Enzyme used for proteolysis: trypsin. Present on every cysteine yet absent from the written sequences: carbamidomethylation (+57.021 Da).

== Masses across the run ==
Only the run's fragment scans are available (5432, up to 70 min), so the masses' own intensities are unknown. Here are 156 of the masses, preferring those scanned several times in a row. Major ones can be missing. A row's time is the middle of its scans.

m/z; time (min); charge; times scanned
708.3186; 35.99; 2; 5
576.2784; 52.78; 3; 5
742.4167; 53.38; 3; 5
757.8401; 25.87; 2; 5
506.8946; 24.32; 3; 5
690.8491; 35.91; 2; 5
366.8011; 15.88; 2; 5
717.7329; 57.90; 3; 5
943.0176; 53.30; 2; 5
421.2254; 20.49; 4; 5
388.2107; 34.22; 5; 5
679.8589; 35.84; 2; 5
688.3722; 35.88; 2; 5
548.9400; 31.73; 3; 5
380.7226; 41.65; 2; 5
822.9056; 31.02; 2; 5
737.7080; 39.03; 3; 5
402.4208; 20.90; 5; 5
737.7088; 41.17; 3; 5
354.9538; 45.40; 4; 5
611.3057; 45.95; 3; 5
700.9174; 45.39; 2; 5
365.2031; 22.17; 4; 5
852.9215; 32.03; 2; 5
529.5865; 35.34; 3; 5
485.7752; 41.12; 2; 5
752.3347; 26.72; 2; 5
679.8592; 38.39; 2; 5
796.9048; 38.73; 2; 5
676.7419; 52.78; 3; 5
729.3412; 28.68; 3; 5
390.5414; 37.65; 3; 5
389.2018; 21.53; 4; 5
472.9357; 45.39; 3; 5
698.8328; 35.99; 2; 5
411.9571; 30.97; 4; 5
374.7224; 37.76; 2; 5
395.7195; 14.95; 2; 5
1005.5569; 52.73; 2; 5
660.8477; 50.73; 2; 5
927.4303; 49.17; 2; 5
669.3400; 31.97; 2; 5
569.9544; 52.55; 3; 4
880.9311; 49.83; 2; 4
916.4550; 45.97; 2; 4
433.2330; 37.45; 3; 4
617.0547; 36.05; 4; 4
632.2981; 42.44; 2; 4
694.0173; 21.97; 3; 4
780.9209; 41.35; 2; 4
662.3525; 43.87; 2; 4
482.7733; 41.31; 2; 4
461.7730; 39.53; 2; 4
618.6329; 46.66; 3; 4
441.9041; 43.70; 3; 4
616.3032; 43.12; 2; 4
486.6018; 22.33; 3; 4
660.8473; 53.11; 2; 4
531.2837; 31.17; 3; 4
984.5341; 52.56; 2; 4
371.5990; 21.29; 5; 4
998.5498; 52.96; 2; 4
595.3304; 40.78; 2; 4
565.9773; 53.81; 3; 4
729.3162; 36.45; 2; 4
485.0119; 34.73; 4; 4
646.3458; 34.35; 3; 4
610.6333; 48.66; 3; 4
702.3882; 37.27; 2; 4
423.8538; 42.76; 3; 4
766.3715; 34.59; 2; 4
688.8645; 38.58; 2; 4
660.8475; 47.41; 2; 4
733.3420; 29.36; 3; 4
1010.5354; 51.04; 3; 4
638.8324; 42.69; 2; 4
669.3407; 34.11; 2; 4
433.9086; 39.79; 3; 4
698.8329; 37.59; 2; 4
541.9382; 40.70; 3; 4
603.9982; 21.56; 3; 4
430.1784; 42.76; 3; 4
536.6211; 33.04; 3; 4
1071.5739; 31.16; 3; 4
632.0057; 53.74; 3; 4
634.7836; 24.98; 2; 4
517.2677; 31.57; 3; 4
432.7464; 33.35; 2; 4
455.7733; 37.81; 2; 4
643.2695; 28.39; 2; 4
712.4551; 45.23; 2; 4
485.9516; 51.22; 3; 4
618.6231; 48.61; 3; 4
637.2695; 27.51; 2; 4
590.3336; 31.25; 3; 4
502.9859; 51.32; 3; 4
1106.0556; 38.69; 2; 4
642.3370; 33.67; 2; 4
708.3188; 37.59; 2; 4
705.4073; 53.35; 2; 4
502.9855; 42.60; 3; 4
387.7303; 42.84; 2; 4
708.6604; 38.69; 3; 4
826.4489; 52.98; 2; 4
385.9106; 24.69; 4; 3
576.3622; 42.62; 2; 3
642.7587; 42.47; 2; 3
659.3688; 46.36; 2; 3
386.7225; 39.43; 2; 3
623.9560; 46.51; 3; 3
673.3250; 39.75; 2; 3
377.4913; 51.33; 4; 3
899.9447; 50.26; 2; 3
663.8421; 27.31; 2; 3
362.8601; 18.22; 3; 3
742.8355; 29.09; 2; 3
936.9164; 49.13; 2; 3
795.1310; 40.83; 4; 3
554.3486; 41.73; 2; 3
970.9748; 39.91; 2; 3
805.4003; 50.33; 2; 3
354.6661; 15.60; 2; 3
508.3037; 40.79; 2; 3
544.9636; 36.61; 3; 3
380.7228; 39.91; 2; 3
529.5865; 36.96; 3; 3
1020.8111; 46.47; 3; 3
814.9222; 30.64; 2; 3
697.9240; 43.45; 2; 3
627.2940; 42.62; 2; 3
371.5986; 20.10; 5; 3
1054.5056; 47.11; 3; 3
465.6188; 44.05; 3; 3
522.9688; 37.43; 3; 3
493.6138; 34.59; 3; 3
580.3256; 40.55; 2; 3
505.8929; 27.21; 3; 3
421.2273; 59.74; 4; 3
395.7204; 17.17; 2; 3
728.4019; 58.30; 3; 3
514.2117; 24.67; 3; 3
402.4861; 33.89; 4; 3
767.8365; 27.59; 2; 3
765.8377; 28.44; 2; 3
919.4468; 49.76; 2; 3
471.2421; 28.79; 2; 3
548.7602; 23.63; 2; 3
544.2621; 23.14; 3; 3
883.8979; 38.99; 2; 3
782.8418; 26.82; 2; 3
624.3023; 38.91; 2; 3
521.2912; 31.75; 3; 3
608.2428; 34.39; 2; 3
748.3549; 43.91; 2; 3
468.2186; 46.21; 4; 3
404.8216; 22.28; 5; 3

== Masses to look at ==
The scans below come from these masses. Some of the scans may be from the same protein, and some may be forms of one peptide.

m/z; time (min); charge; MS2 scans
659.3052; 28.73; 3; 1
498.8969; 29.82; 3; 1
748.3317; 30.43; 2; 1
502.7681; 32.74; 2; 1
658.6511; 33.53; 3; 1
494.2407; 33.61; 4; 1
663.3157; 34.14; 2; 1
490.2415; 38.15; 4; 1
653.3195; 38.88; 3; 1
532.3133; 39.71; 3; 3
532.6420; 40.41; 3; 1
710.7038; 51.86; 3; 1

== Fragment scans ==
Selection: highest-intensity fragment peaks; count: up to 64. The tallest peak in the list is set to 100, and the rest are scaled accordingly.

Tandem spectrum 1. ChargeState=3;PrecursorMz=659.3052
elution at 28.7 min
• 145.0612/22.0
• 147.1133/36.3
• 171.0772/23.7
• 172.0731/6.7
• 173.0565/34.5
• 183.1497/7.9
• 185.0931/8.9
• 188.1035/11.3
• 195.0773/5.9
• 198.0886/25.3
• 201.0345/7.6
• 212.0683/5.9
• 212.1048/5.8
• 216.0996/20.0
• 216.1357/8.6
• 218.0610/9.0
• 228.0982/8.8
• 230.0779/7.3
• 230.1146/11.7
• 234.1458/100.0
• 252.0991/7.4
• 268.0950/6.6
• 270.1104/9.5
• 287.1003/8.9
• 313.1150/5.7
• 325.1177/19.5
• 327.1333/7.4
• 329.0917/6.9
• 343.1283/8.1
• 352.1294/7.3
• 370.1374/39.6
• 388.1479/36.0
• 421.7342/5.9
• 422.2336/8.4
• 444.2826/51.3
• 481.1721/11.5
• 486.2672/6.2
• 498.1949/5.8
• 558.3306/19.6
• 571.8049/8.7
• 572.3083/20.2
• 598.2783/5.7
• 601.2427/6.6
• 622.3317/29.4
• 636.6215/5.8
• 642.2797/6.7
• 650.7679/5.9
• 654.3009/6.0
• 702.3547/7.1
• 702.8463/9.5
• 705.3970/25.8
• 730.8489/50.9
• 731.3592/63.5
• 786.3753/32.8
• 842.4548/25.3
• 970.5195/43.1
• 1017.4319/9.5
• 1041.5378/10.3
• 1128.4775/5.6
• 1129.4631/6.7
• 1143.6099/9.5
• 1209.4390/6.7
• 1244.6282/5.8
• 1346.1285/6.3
Best hit: GDNTQGCTTAGAHFNPLSK
ID confidence: confident
Ions assigned: 145.06 is a2; 147.11 is y1; 173.06 is b2; 188.10 is int(NT-CO); 198.09 is int(NT-H2O); 212.10 is int(NP); 216.10 is int(NT); 216.14 is y2-H2O; 218.06 is int(GC); 230.08 is int(DN); 230.11 is int(TQ); 234.15 is y2; 287.10 is b3; 370.14 is b4-H2O; 388.15 is b4; 421.73 is y7++; 444.28 is y4; 498.19 is b5-H2O; 558.33 is y5; 571.80 is y11++; 622.33 is y12++; 705.40 is y6; 730.85 is y14++; 786.38 is y15-NH3++; 842.45 is y7; 970.52 is y9

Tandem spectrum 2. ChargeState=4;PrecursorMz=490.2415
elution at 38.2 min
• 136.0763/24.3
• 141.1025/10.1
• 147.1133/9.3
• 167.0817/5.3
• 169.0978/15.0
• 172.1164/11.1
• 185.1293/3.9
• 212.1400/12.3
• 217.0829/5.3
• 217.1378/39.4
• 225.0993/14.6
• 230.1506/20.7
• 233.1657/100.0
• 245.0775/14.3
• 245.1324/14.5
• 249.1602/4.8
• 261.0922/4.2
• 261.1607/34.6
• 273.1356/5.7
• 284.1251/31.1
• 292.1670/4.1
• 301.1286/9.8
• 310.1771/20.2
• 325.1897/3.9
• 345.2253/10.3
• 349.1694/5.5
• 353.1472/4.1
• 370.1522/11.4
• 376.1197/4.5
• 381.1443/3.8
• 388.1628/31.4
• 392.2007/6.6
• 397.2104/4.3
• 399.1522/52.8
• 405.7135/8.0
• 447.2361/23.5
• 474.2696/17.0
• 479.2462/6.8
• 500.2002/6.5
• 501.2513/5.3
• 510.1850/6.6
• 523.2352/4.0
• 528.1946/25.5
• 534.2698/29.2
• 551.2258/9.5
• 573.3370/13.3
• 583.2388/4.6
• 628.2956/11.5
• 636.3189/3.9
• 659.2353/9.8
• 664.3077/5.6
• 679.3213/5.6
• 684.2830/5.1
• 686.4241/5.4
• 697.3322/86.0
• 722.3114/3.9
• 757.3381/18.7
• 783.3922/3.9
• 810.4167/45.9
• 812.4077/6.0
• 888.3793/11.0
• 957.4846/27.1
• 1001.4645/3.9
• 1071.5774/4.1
Best hit: TKPADDEMLFIYSHYK
ID confidence: confident
Ions assigned: 136.08 is imm. Y; 147.11 is y1; 212.14 is b2-H2O; 230.15 is b2; 284.13 is int(PAD); 292.17 is y2-H2O; 310.18 is y2; 349.17 is y5++; 370.15 is int(YSH-H2O); 376.12 is int(DEM); 388.16 is int(YSH); 392.20 is int(MLF); 399.15 is int(PADD); 405.71 is y6++; 447.24 is y3; 479.25 is y7++; 528.19 is int(PADDE); 534.27 is y4; 551.23 is int(YSHY); 628.30 is b6; 659.24 is int(PADDEM); 679.32 is y5-H2O; 697.33 is y5; 757.34 is b7; 810.42 is y6; 888.38 is b8; 957.48 is y7; 1001.46 is b9
Probably mixed in: APQVSTPTLVEIGR/3 at m/z 489.95, with 169.10 is b2; 345.23 is y3; 474.27 is y4; 573.34 is y5; 686.42 is y6

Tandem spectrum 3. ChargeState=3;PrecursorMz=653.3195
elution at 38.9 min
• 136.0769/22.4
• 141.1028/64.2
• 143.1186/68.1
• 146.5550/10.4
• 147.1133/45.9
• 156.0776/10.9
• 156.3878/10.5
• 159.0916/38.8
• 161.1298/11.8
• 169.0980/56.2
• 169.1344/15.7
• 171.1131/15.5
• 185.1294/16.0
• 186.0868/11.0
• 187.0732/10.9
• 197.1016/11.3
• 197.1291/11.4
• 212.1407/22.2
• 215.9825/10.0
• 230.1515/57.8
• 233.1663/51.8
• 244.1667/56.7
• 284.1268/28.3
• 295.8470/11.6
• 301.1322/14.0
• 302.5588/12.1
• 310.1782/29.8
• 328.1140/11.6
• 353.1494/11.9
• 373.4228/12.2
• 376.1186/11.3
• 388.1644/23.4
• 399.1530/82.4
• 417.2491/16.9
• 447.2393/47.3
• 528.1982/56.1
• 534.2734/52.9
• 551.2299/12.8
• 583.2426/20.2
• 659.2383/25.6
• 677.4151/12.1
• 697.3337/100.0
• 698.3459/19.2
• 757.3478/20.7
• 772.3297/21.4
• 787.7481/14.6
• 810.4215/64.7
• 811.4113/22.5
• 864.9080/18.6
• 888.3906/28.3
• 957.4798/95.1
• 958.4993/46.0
The same neutral mass as scan 2, in a different charge state. The peaks in common include scan 2's b8, y1, y2, y3, y4, y5, y6 and y7.
Best hit: TKPADDEMLFIYSHYK
ID confidence: confident
Ions assigned: 136.08 is imm. Y; 147.11 is y1; 212.14 is b2-H2O; 230.15 is b2; 284.13 is int(PAD); 310.18 is y2; 376.12 is int(DEM); 388.16 is int(YSH); 399.15 is int(PADD); 447.24 is y3; 528.20 is int(PADDE); 534.27 is y4; 551.23 is int(YSHY); 659.24 is int(PADDEM); 697.33 is y5; 757.35 is b7; 810.42 is y6; 864.91 is y14++; 888.39 is b8; 957.48 is y7

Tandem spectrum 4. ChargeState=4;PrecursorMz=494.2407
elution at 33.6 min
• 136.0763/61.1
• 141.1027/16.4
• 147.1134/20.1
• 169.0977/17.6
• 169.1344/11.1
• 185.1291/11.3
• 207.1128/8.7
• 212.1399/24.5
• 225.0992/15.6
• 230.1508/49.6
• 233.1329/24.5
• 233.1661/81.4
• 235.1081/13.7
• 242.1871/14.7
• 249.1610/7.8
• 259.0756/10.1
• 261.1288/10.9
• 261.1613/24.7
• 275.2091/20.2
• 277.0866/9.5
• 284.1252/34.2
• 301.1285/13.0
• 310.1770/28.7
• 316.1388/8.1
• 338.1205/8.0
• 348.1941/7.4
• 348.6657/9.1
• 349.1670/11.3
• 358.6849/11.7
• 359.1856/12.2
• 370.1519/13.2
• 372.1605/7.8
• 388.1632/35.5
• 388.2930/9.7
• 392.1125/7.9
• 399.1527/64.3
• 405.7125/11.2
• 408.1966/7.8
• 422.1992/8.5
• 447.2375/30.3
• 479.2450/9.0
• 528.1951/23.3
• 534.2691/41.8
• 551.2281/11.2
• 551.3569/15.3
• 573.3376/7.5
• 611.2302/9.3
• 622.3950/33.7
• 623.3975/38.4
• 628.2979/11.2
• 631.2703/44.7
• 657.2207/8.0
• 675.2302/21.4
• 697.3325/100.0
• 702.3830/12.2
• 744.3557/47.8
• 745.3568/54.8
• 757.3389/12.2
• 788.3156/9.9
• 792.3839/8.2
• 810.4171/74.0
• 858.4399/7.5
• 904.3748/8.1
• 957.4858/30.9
Against scan 2, the neutral mass is about 16.00 Da heavier. The peaks in common include that scan's y3, y4, y5, y5++, y6, y6++, y7 and y7++. Moved by the same mass: scan 2's b8 to 904.37.
Best hit: TKPADDEM(+15.99)LFIYSHYK
ID confidence: confident
Ions assigned: 136.08 is imm. Y; 147.11 is y1; 212.14 is b2-H2O; 230.15 is b2; 284.13 is int(PAD); 310.18 is y2; 349.17 is y5++; 370.15 is int(YSH-H2O); 388.16 is int(YSH); 392.11 is int(DEM(+15.99)); 399.15 is int(PADD); 405.71 is y6++; 408.20 is int(M(+15.99)LF); 447.24 is y3; 479.25 is y7++; 528.20 is int(PADDE); 534.27 is y4; 551.23 is int(YSHY); 628.30 is b6; 675.23 is int(PADDEM(+15.99)); 697.33 is y5; 757.34 is b7; 810.42 is y6; 904.37 is b8; 957.49 is y7

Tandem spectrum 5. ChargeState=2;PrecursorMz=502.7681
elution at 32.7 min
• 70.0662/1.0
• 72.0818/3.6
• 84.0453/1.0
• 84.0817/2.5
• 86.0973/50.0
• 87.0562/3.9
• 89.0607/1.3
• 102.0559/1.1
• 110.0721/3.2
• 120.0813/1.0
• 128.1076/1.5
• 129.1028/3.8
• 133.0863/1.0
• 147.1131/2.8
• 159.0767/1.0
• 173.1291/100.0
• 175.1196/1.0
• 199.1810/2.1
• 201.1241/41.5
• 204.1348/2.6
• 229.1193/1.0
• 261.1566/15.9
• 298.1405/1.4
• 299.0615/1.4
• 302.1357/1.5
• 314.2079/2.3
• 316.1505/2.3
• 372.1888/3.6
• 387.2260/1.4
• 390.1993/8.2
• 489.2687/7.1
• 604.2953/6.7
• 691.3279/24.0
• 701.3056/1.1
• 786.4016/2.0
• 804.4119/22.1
Best hit: SLLSN(+0.98)VEGGK
ID confidence: confident
Ions assigned: 72.08 is imm. V; 84.05 is imm. E-H2O; 84.08 is imm. K-NH3; 86.10 is imm. L/I; 102.06 is imm. E; 129.10 is y1-H2O; 147.11 is y1; 173.13 is a2; 201.12 is b2; 204.13 is y2; 229.12 is int(VE); 261.16 is y3; 298.14 is int(LSN(+0.98)-H2O); 302.14 is int(SN(+0.98)V); 314.21 is b3; 316.15 is int(LSN(+0.98)); 372.19 is y4-H2O; 390.20 is y4; 489.27 is y5; 604.30 is y6; 691.33 is y7; 786.40 is y8-H2O; 804.41 is y8

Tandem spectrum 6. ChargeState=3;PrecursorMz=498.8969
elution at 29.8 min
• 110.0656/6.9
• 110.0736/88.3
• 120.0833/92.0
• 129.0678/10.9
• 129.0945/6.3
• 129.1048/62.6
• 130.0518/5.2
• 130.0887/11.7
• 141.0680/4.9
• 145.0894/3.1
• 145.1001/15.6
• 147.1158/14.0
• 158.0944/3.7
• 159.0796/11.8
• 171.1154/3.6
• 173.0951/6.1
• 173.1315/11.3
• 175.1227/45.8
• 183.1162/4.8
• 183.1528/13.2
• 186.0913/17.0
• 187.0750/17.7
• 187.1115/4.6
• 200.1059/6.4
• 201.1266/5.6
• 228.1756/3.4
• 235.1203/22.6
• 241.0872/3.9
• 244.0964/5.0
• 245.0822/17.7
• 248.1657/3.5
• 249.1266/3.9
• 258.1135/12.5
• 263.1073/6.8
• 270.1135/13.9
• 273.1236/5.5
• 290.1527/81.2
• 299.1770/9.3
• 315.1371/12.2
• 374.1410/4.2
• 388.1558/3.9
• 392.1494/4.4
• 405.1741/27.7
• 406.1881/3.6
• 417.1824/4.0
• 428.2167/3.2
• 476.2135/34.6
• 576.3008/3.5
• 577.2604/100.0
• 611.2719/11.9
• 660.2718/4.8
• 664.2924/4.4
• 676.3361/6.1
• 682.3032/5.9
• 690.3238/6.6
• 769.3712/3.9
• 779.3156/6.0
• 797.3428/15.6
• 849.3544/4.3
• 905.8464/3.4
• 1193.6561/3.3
Best hit: LGQEFDEVTADDR
ID confidence: confident
Ions assigned: 120.08 is imm. F; 158.09 is y1-NH3; 171.12 is b2; 175.12 is y1; 273.12 is y2-NH3; 290.15 is y2; 299.18 is b3; 388.16 is y3-NH3; 392.15 is int(EFD); 405.17 is y3; 428.22 is b4; 476.21 is y4; 577.26 is y5; 676.34 is y6; 682.30 is y12-H2O++; 690.32 is b6

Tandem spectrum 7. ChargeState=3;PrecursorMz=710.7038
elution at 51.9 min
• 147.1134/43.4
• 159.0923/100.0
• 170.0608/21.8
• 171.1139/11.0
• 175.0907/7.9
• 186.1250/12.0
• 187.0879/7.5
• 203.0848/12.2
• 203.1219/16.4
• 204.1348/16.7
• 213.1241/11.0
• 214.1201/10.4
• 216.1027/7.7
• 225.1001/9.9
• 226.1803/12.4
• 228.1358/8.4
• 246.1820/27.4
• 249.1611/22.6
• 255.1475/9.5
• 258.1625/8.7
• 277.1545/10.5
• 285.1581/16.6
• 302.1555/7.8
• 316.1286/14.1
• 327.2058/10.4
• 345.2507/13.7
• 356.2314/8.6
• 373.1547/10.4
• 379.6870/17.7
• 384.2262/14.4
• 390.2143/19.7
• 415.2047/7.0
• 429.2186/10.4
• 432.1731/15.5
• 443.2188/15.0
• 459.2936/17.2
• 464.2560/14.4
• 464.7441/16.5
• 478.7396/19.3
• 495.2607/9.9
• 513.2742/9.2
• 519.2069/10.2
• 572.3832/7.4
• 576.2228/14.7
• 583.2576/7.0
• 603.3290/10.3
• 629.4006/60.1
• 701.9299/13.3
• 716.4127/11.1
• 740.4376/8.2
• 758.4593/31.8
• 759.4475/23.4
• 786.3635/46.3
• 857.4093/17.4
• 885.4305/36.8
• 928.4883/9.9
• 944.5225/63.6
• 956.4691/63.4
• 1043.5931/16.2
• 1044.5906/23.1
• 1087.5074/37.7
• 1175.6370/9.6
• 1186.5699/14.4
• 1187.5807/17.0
Best hit: YMHSGPIVAMVWEGLNVVK
ID confidence: confident
Ions assigned: 147.11 is y1; 159.09 is imm. W; 171.11 is int(VA); 175.09 is int(AM-CO); 186.13 is int(NV-CO); 203.08 is int(AM); 214.12 is int(NV); 225.10 is int(HS); 228.14 is int(LN); 246.18 is y2; 285.16 is int(GLN); 302.16 is int(VAM); 316.13 is int(WE); 327.21 is int(LNV); 345.25 is y3; 373.15 is int(WEG); 384.23 is int(GLNV); 432.17 is b3; 443.22 is b8++; 459.29 is y4; 464.26 is y8-NH3++; 478.74 is b9++; 519.21 is b4; 572.38 is y5; 576.22 is b5; 629.40 is y6; 740.44 is y7-H2O; 786.36 is b7; 885.43 is b8; 944.52 is y8; 956.47 is b9; 1043.59 is y9; 1087.51 is b10; 1186.57 is b11; 1187.58 is b11 iso1

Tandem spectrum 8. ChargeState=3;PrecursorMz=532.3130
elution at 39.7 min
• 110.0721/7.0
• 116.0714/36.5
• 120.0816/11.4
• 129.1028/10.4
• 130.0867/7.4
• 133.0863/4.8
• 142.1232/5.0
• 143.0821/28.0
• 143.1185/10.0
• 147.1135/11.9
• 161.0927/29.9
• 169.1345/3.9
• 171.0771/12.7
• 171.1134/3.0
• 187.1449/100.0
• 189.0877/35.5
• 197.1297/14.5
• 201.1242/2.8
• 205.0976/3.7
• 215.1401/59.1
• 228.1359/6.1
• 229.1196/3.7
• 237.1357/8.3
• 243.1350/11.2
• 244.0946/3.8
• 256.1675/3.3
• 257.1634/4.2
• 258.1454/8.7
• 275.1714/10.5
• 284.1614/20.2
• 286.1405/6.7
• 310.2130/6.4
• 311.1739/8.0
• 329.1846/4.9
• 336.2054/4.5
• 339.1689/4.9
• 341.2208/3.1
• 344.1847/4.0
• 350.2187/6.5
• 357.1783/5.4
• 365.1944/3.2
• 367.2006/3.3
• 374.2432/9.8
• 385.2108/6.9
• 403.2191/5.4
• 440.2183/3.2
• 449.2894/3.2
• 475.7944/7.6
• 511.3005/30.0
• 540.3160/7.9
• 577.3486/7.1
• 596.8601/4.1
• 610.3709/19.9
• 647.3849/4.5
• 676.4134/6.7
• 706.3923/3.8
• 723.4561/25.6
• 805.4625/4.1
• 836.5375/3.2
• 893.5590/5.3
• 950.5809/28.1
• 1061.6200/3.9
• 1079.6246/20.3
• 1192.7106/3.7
Best hit: STITLEGGILVHVQK
ID confidence: confident
Ions assigned: 110.07 is imm. H; 129.10 is y1-H2O; 130.09 is y1-NH3; 143.12 is int(GI-CO); 147.11 is y1; 161.09 is a2; 171.08 is b2-H2O; 171.11 is int(GI); 187.14 is int(TI-CO); 189.09 is b2; 197.13 is int(TI-H2O); 215.14 is int(TI); 228.14 is int(VQ); 237.14 is int(VH); 243.14 is int(LE); 244.09 is int(EGG); 257.16 is y2-H2O; 258.15 is y2-NH3; 275.17 is y2; 284.16 is b3-H2O; 336.21 is int(VHV); 341.22 is int(GGIL); 344.18 is int(TLE); 350.22 is int(LVH); 357.18 is int(LEGG); 365.19 is int(HVQ); 374.24 is y3; 385.21 is b4-H2O; 403.22 is b4; 449.29 is int(LVHV); 475.79 is y9++; 511.30 is y4; 540.32 is y10++; 596.86 is y11++; 610.37 is y5; 647.38 is y12++; 723.46 is y6; 836.54 is y7; 893.56 is y8; 950.58 is y9; 1061.62 is y10-H2O; 1079.62 is y10; 1192.71 is y11

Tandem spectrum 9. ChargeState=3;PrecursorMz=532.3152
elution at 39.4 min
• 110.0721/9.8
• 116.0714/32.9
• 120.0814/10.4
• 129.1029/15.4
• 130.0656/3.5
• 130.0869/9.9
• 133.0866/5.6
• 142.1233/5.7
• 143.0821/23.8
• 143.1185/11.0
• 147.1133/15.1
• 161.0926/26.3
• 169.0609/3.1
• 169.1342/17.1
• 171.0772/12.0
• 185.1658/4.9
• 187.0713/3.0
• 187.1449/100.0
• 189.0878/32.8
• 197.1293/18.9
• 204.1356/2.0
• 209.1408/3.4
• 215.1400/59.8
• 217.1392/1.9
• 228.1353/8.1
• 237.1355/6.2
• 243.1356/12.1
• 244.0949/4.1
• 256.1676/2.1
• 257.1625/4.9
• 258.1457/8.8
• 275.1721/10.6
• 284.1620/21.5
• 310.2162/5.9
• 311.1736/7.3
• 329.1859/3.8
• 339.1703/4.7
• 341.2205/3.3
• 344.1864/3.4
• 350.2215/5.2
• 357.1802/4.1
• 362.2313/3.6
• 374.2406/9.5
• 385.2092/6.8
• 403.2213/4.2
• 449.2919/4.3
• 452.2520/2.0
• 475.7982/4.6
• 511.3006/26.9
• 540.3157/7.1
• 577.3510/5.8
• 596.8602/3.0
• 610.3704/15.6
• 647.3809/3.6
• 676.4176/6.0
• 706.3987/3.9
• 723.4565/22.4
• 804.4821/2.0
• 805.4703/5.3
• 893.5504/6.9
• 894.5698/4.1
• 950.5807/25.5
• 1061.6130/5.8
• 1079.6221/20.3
The same precursor as scan 8 and at about the same time. Recurring here: scan 8's y6, y8, y9, y9++, y10, y10++, y11++ and y12++.
Best hit: STITLEGGILVHVQK
ID confidence: fairly confident
Ions assigned: 110.07 is imm. H; 129.10 is y1-H2O; 130.09 is y1-NH3; 147.11 is y1; 161.09 is a2; 169.06 is int(EG-H2O); 171.08 is b2-H2O; 187.07 is int(EG); 187.14 is int(TI-CO); 189.09 is b2; 197.13 is int(TI-H2O); 209.14 is int(VH-CO); 215.14 is int(TI); 228.14 is int(VQ); 237.14 is int(VH); 243.14 is int(LE); 244.09 is int(EGG); 257.16 is y2-H2O; 258.15 is y2-NH3; 275.17 is y2; 284.16 is b3-H2O; 341.22 is int(GGIL); 350.22 is int(LVH); 357.18 is int(LEGG); 362.23 is y6++; 374.24 is y3; 385.21 is b4-H2O; 403.22 is b4; 449.29 is int(LVHV); 475.80 is y9++; 511.30 is y4; 540.32 is y10++; 596.86 is y11++; 610.37 is y5; 647.38 is y12++; 723.46 is y6; 893.55 is y8; 950.58 is y9; 1061.61 is y10-H2O; 1079.62 is y10

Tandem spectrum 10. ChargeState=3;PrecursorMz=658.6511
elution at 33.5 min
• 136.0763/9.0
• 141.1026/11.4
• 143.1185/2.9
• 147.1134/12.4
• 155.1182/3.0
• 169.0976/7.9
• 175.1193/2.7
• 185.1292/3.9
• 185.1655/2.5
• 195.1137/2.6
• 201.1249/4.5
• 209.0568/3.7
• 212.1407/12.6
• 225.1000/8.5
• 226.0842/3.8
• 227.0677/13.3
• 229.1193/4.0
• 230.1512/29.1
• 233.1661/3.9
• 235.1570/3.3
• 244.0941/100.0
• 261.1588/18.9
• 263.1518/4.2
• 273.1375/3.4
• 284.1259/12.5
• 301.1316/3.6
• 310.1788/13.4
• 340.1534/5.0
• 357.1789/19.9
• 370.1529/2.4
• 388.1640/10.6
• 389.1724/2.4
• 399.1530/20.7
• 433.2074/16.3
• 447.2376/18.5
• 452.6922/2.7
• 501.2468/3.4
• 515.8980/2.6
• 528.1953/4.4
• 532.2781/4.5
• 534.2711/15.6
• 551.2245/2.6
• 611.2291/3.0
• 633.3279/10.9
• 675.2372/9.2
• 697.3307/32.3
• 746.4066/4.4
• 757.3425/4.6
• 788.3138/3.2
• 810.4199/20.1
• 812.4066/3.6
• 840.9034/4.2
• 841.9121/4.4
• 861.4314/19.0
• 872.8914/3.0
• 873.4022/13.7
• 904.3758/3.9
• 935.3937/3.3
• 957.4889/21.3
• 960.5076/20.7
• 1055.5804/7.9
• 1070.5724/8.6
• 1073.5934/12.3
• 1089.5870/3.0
The same neutral mass as scan 4, at another charge and at about the same time. Shared peaks include scan 4's b8, y1, y2, y3, y4, y5, y6 and y7.
Best hit: TKPADDEM(+15.99)LFIYSHYK
ID confidence: confident
Ions assigned: 136.08 is imm. Y; 147.11 is y1; 212.14 is b2-H2O; 230.15 is b2; 284.13 is int(PAD); 310.18 is y2; 370.15 is int(YSH-H2O); 388.16 is int(YSH); 399.15 is int(PADD); 447.24 is y3; 452.69 is b8++; 501.25 is int(IYSH); 528.20 is int(PADDE); 534.27 is y4; 551.22 is int(YSHY); 675.24 is int(PADDEM(+15.99)); 697.33 is y5; 757.34 is b7; 810.42 is y6; 904.38 is b8; 957.49 is y7; 1070.57 is y8

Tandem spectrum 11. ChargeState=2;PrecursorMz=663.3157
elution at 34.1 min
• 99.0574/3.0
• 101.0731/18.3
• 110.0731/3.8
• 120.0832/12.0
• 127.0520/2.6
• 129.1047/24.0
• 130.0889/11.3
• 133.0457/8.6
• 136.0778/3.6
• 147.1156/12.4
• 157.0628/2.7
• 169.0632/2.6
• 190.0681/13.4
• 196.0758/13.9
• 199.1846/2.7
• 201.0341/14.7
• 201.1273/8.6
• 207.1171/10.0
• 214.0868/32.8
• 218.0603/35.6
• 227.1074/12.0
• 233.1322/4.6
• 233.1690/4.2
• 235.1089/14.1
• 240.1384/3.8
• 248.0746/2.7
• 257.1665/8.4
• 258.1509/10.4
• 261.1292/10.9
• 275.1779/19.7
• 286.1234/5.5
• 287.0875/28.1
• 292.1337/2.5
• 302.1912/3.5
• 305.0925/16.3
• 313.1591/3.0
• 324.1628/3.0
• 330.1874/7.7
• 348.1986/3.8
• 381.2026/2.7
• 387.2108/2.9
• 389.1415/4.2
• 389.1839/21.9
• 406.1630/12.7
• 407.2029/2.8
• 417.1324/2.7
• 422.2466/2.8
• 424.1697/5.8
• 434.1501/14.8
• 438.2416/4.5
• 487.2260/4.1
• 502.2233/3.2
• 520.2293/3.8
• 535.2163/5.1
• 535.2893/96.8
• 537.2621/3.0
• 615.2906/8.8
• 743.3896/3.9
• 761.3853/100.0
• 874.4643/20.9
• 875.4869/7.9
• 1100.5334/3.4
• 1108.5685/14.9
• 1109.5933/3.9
Best hit: GCSFLPEPYQK
ID confidence: confident
Ions assigned: 120.08 is imm. F; 136.08 is imm. Y; 147.12 is y1; 190.07 is a2; 218.06 is b2; 235.11 is int(SF); 305.09 is b3; 381.20 is y6++; 389.18 is int(PYQ); 434.15 is b4-H2O; 438.24 is y3; 535.29 is y4; 761.39 is y6; 874.46 is y7; 1108.57 is y9

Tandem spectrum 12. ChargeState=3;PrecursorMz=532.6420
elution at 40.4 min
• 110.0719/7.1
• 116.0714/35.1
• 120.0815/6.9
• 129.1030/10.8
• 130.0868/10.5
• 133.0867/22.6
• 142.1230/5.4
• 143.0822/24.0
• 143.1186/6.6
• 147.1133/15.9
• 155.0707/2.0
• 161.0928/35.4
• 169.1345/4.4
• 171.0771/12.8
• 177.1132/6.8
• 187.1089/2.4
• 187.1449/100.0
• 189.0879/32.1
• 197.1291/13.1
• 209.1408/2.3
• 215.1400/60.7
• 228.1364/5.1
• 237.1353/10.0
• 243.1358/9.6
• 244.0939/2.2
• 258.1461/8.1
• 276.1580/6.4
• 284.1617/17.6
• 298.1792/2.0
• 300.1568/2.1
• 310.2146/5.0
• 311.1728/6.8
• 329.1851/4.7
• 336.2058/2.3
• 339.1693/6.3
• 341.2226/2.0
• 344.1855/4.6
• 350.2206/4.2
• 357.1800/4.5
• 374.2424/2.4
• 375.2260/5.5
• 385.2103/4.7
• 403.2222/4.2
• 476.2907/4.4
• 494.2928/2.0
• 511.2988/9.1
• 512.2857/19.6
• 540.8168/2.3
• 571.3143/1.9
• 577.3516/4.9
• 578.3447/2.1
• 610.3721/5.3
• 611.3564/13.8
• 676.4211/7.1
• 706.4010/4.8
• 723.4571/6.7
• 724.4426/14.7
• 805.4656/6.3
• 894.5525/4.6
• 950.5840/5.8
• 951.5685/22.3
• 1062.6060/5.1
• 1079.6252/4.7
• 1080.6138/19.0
Relative to scan 9, this peptide measures about 0.98 Da heavier. Shared peaks include that scan's b2, b4 and y1. Moved by the same mass: scan 9's y2 to 276.16, y3 to 375.23, y4 to 512.29, y5 to 611.36, y6 to 724.44.
Best hit: STITLEGGILVHVQ(+0.98)K
ID confidence: confident
Ions assigned: 110.07 is imm. H; 129.10 is y1-H2O; 130.09 is y1-NH3; 147.11 is y1; 161.09 is a2; 171.08 is b2-H2O; 189.09 is b2; 228.14 is int(GGI); 244.09 is int(EGG); 258.15 is y2-H2O; 276.16 is y2; 284.16 is b3-H2O; 300.16 is int(LEG); 336.21 is int(VHV); 341.22 is int(GGIL); 344.19 is int(TLE); 350.22 is int(LVH); 357.18 is int(LEGG); 375.23 is y3; 385.21 is b4-H2O; 403.22 is b4; 476.29 is y9++; 512.29 is y4; 540.82 is y10++; 611.36 is y5; 724.44 is y6; 894.55 is y8; 951.57 is y9; 1062.61 is y10-H2O; 1080.61 is y10

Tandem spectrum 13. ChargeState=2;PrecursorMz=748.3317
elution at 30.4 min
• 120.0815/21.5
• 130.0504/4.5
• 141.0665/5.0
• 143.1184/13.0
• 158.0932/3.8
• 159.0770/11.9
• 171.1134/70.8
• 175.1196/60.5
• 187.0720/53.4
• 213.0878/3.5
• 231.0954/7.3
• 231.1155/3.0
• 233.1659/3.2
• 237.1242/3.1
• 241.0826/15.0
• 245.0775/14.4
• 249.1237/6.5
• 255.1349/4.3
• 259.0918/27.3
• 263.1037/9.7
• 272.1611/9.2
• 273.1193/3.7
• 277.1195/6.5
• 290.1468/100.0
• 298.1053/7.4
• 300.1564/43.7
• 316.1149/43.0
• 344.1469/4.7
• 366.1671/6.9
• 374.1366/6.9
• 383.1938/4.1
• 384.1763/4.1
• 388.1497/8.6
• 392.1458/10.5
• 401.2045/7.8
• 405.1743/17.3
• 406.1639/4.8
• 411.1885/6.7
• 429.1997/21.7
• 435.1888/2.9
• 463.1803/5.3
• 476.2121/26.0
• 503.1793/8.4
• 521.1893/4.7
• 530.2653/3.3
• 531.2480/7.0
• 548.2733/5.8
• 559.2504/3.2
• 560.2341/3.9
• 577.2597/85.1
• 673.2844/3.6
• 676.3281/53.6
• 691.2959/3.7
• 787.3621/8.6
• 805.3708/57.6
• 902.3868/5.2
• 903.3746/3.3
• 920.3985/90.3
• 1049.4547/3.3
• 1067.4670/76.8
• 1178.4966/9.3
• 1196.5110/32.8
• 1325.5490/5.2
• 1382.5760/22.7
Compared with scan 6, the neutral mass is about 0.98 Da heavier. Shared peaks include that scan's b2, y1, y2, y3, y4, y5 and y6. Moved by the same mass: that scan's b3 to 300.16, b4 to 429.20, b6 to 691.30.
Best hit: LGQ(+0.98)EFDEVTADDR
ID confidence: confident
Ions assigned: 120.08 is imm. F; 143.12 is a2; 158.09 is y1-NH3; 159.08 is int(GQ(+0.98)-CO); 171.11 is b2; 175.12 is y1; 187.07 is int(GQ(+0.98)); 241.08 is int(Q(+0.98)E-H2O); 245.08 is int(DE); 249.12 is int(EF-CO); 259.09 is int(Q(+0.98)E); 263.10 is int(FD); 272.16 is a3; 273.12 is y2-NH3; 277.12 is int(EF); 290.15 is y2; 298.11 is int(GQ(+0.98)E-H2O); 300.16 is b3; 316.11 is int(GQ(+0.98)E); 344.15 is int(DEV); 374.14 is int(EFD-H2O); 388.15 is y3-NH3; 392.15 is int(EFD); 401.20 is a4; 405.17 is y3; 406.16 is int(Q(+0.98)EF); 411.19 is b4-H2O; 429.20 is b4; 463.18 is int(GQ(+0.98)EF); 476.21 is y4; 521.19 is int(Q(+0.98)EFD); 560.23 is y5-NH3; 577.26 is y5; 673.28 is b6-H2O; 676.33 is y6; 691.30 is b6; 787.36 is y7-H2O; 805.37 is y7; 902.39 is b8-NH3; 903.37 is y8-NH3; 920.40 is y8; 1049.45 is y9-H2O; 1067.47 is y9; 1178.50 is y10-H2O; 1196.51 is y10; 1325.55 is y11; 1382.58 is y12

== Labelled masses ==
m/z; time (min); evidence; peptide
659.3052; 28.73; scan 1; GDNTQGCTTAGAHFNPLSK
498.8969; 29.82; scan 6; LGQEFDEVTADDR
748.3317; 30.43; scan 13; LGQ(+0.98)EFDEVTADDR
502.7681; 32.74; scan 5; SLLSN(+0.98)VEGGK
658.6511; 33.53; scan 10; TKPADDEM(+15.99)LFIYSHYK
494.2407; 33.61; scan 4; TKPADDEM(+15.99)LFIYSHYK
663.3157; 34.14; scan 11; GCSFLPEPYQK
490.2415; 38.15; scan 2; TKPADDEMLFIYSHYK
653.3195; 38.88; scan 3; TKPADDEMLFIYSHYK
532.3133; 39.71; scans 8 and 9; STITLEGGILVHVQK
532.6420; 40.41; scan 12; STITLEGGILVHVQ(+0.98)K
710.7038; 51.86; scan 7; YMHSGPIVAMVWEGLNVVK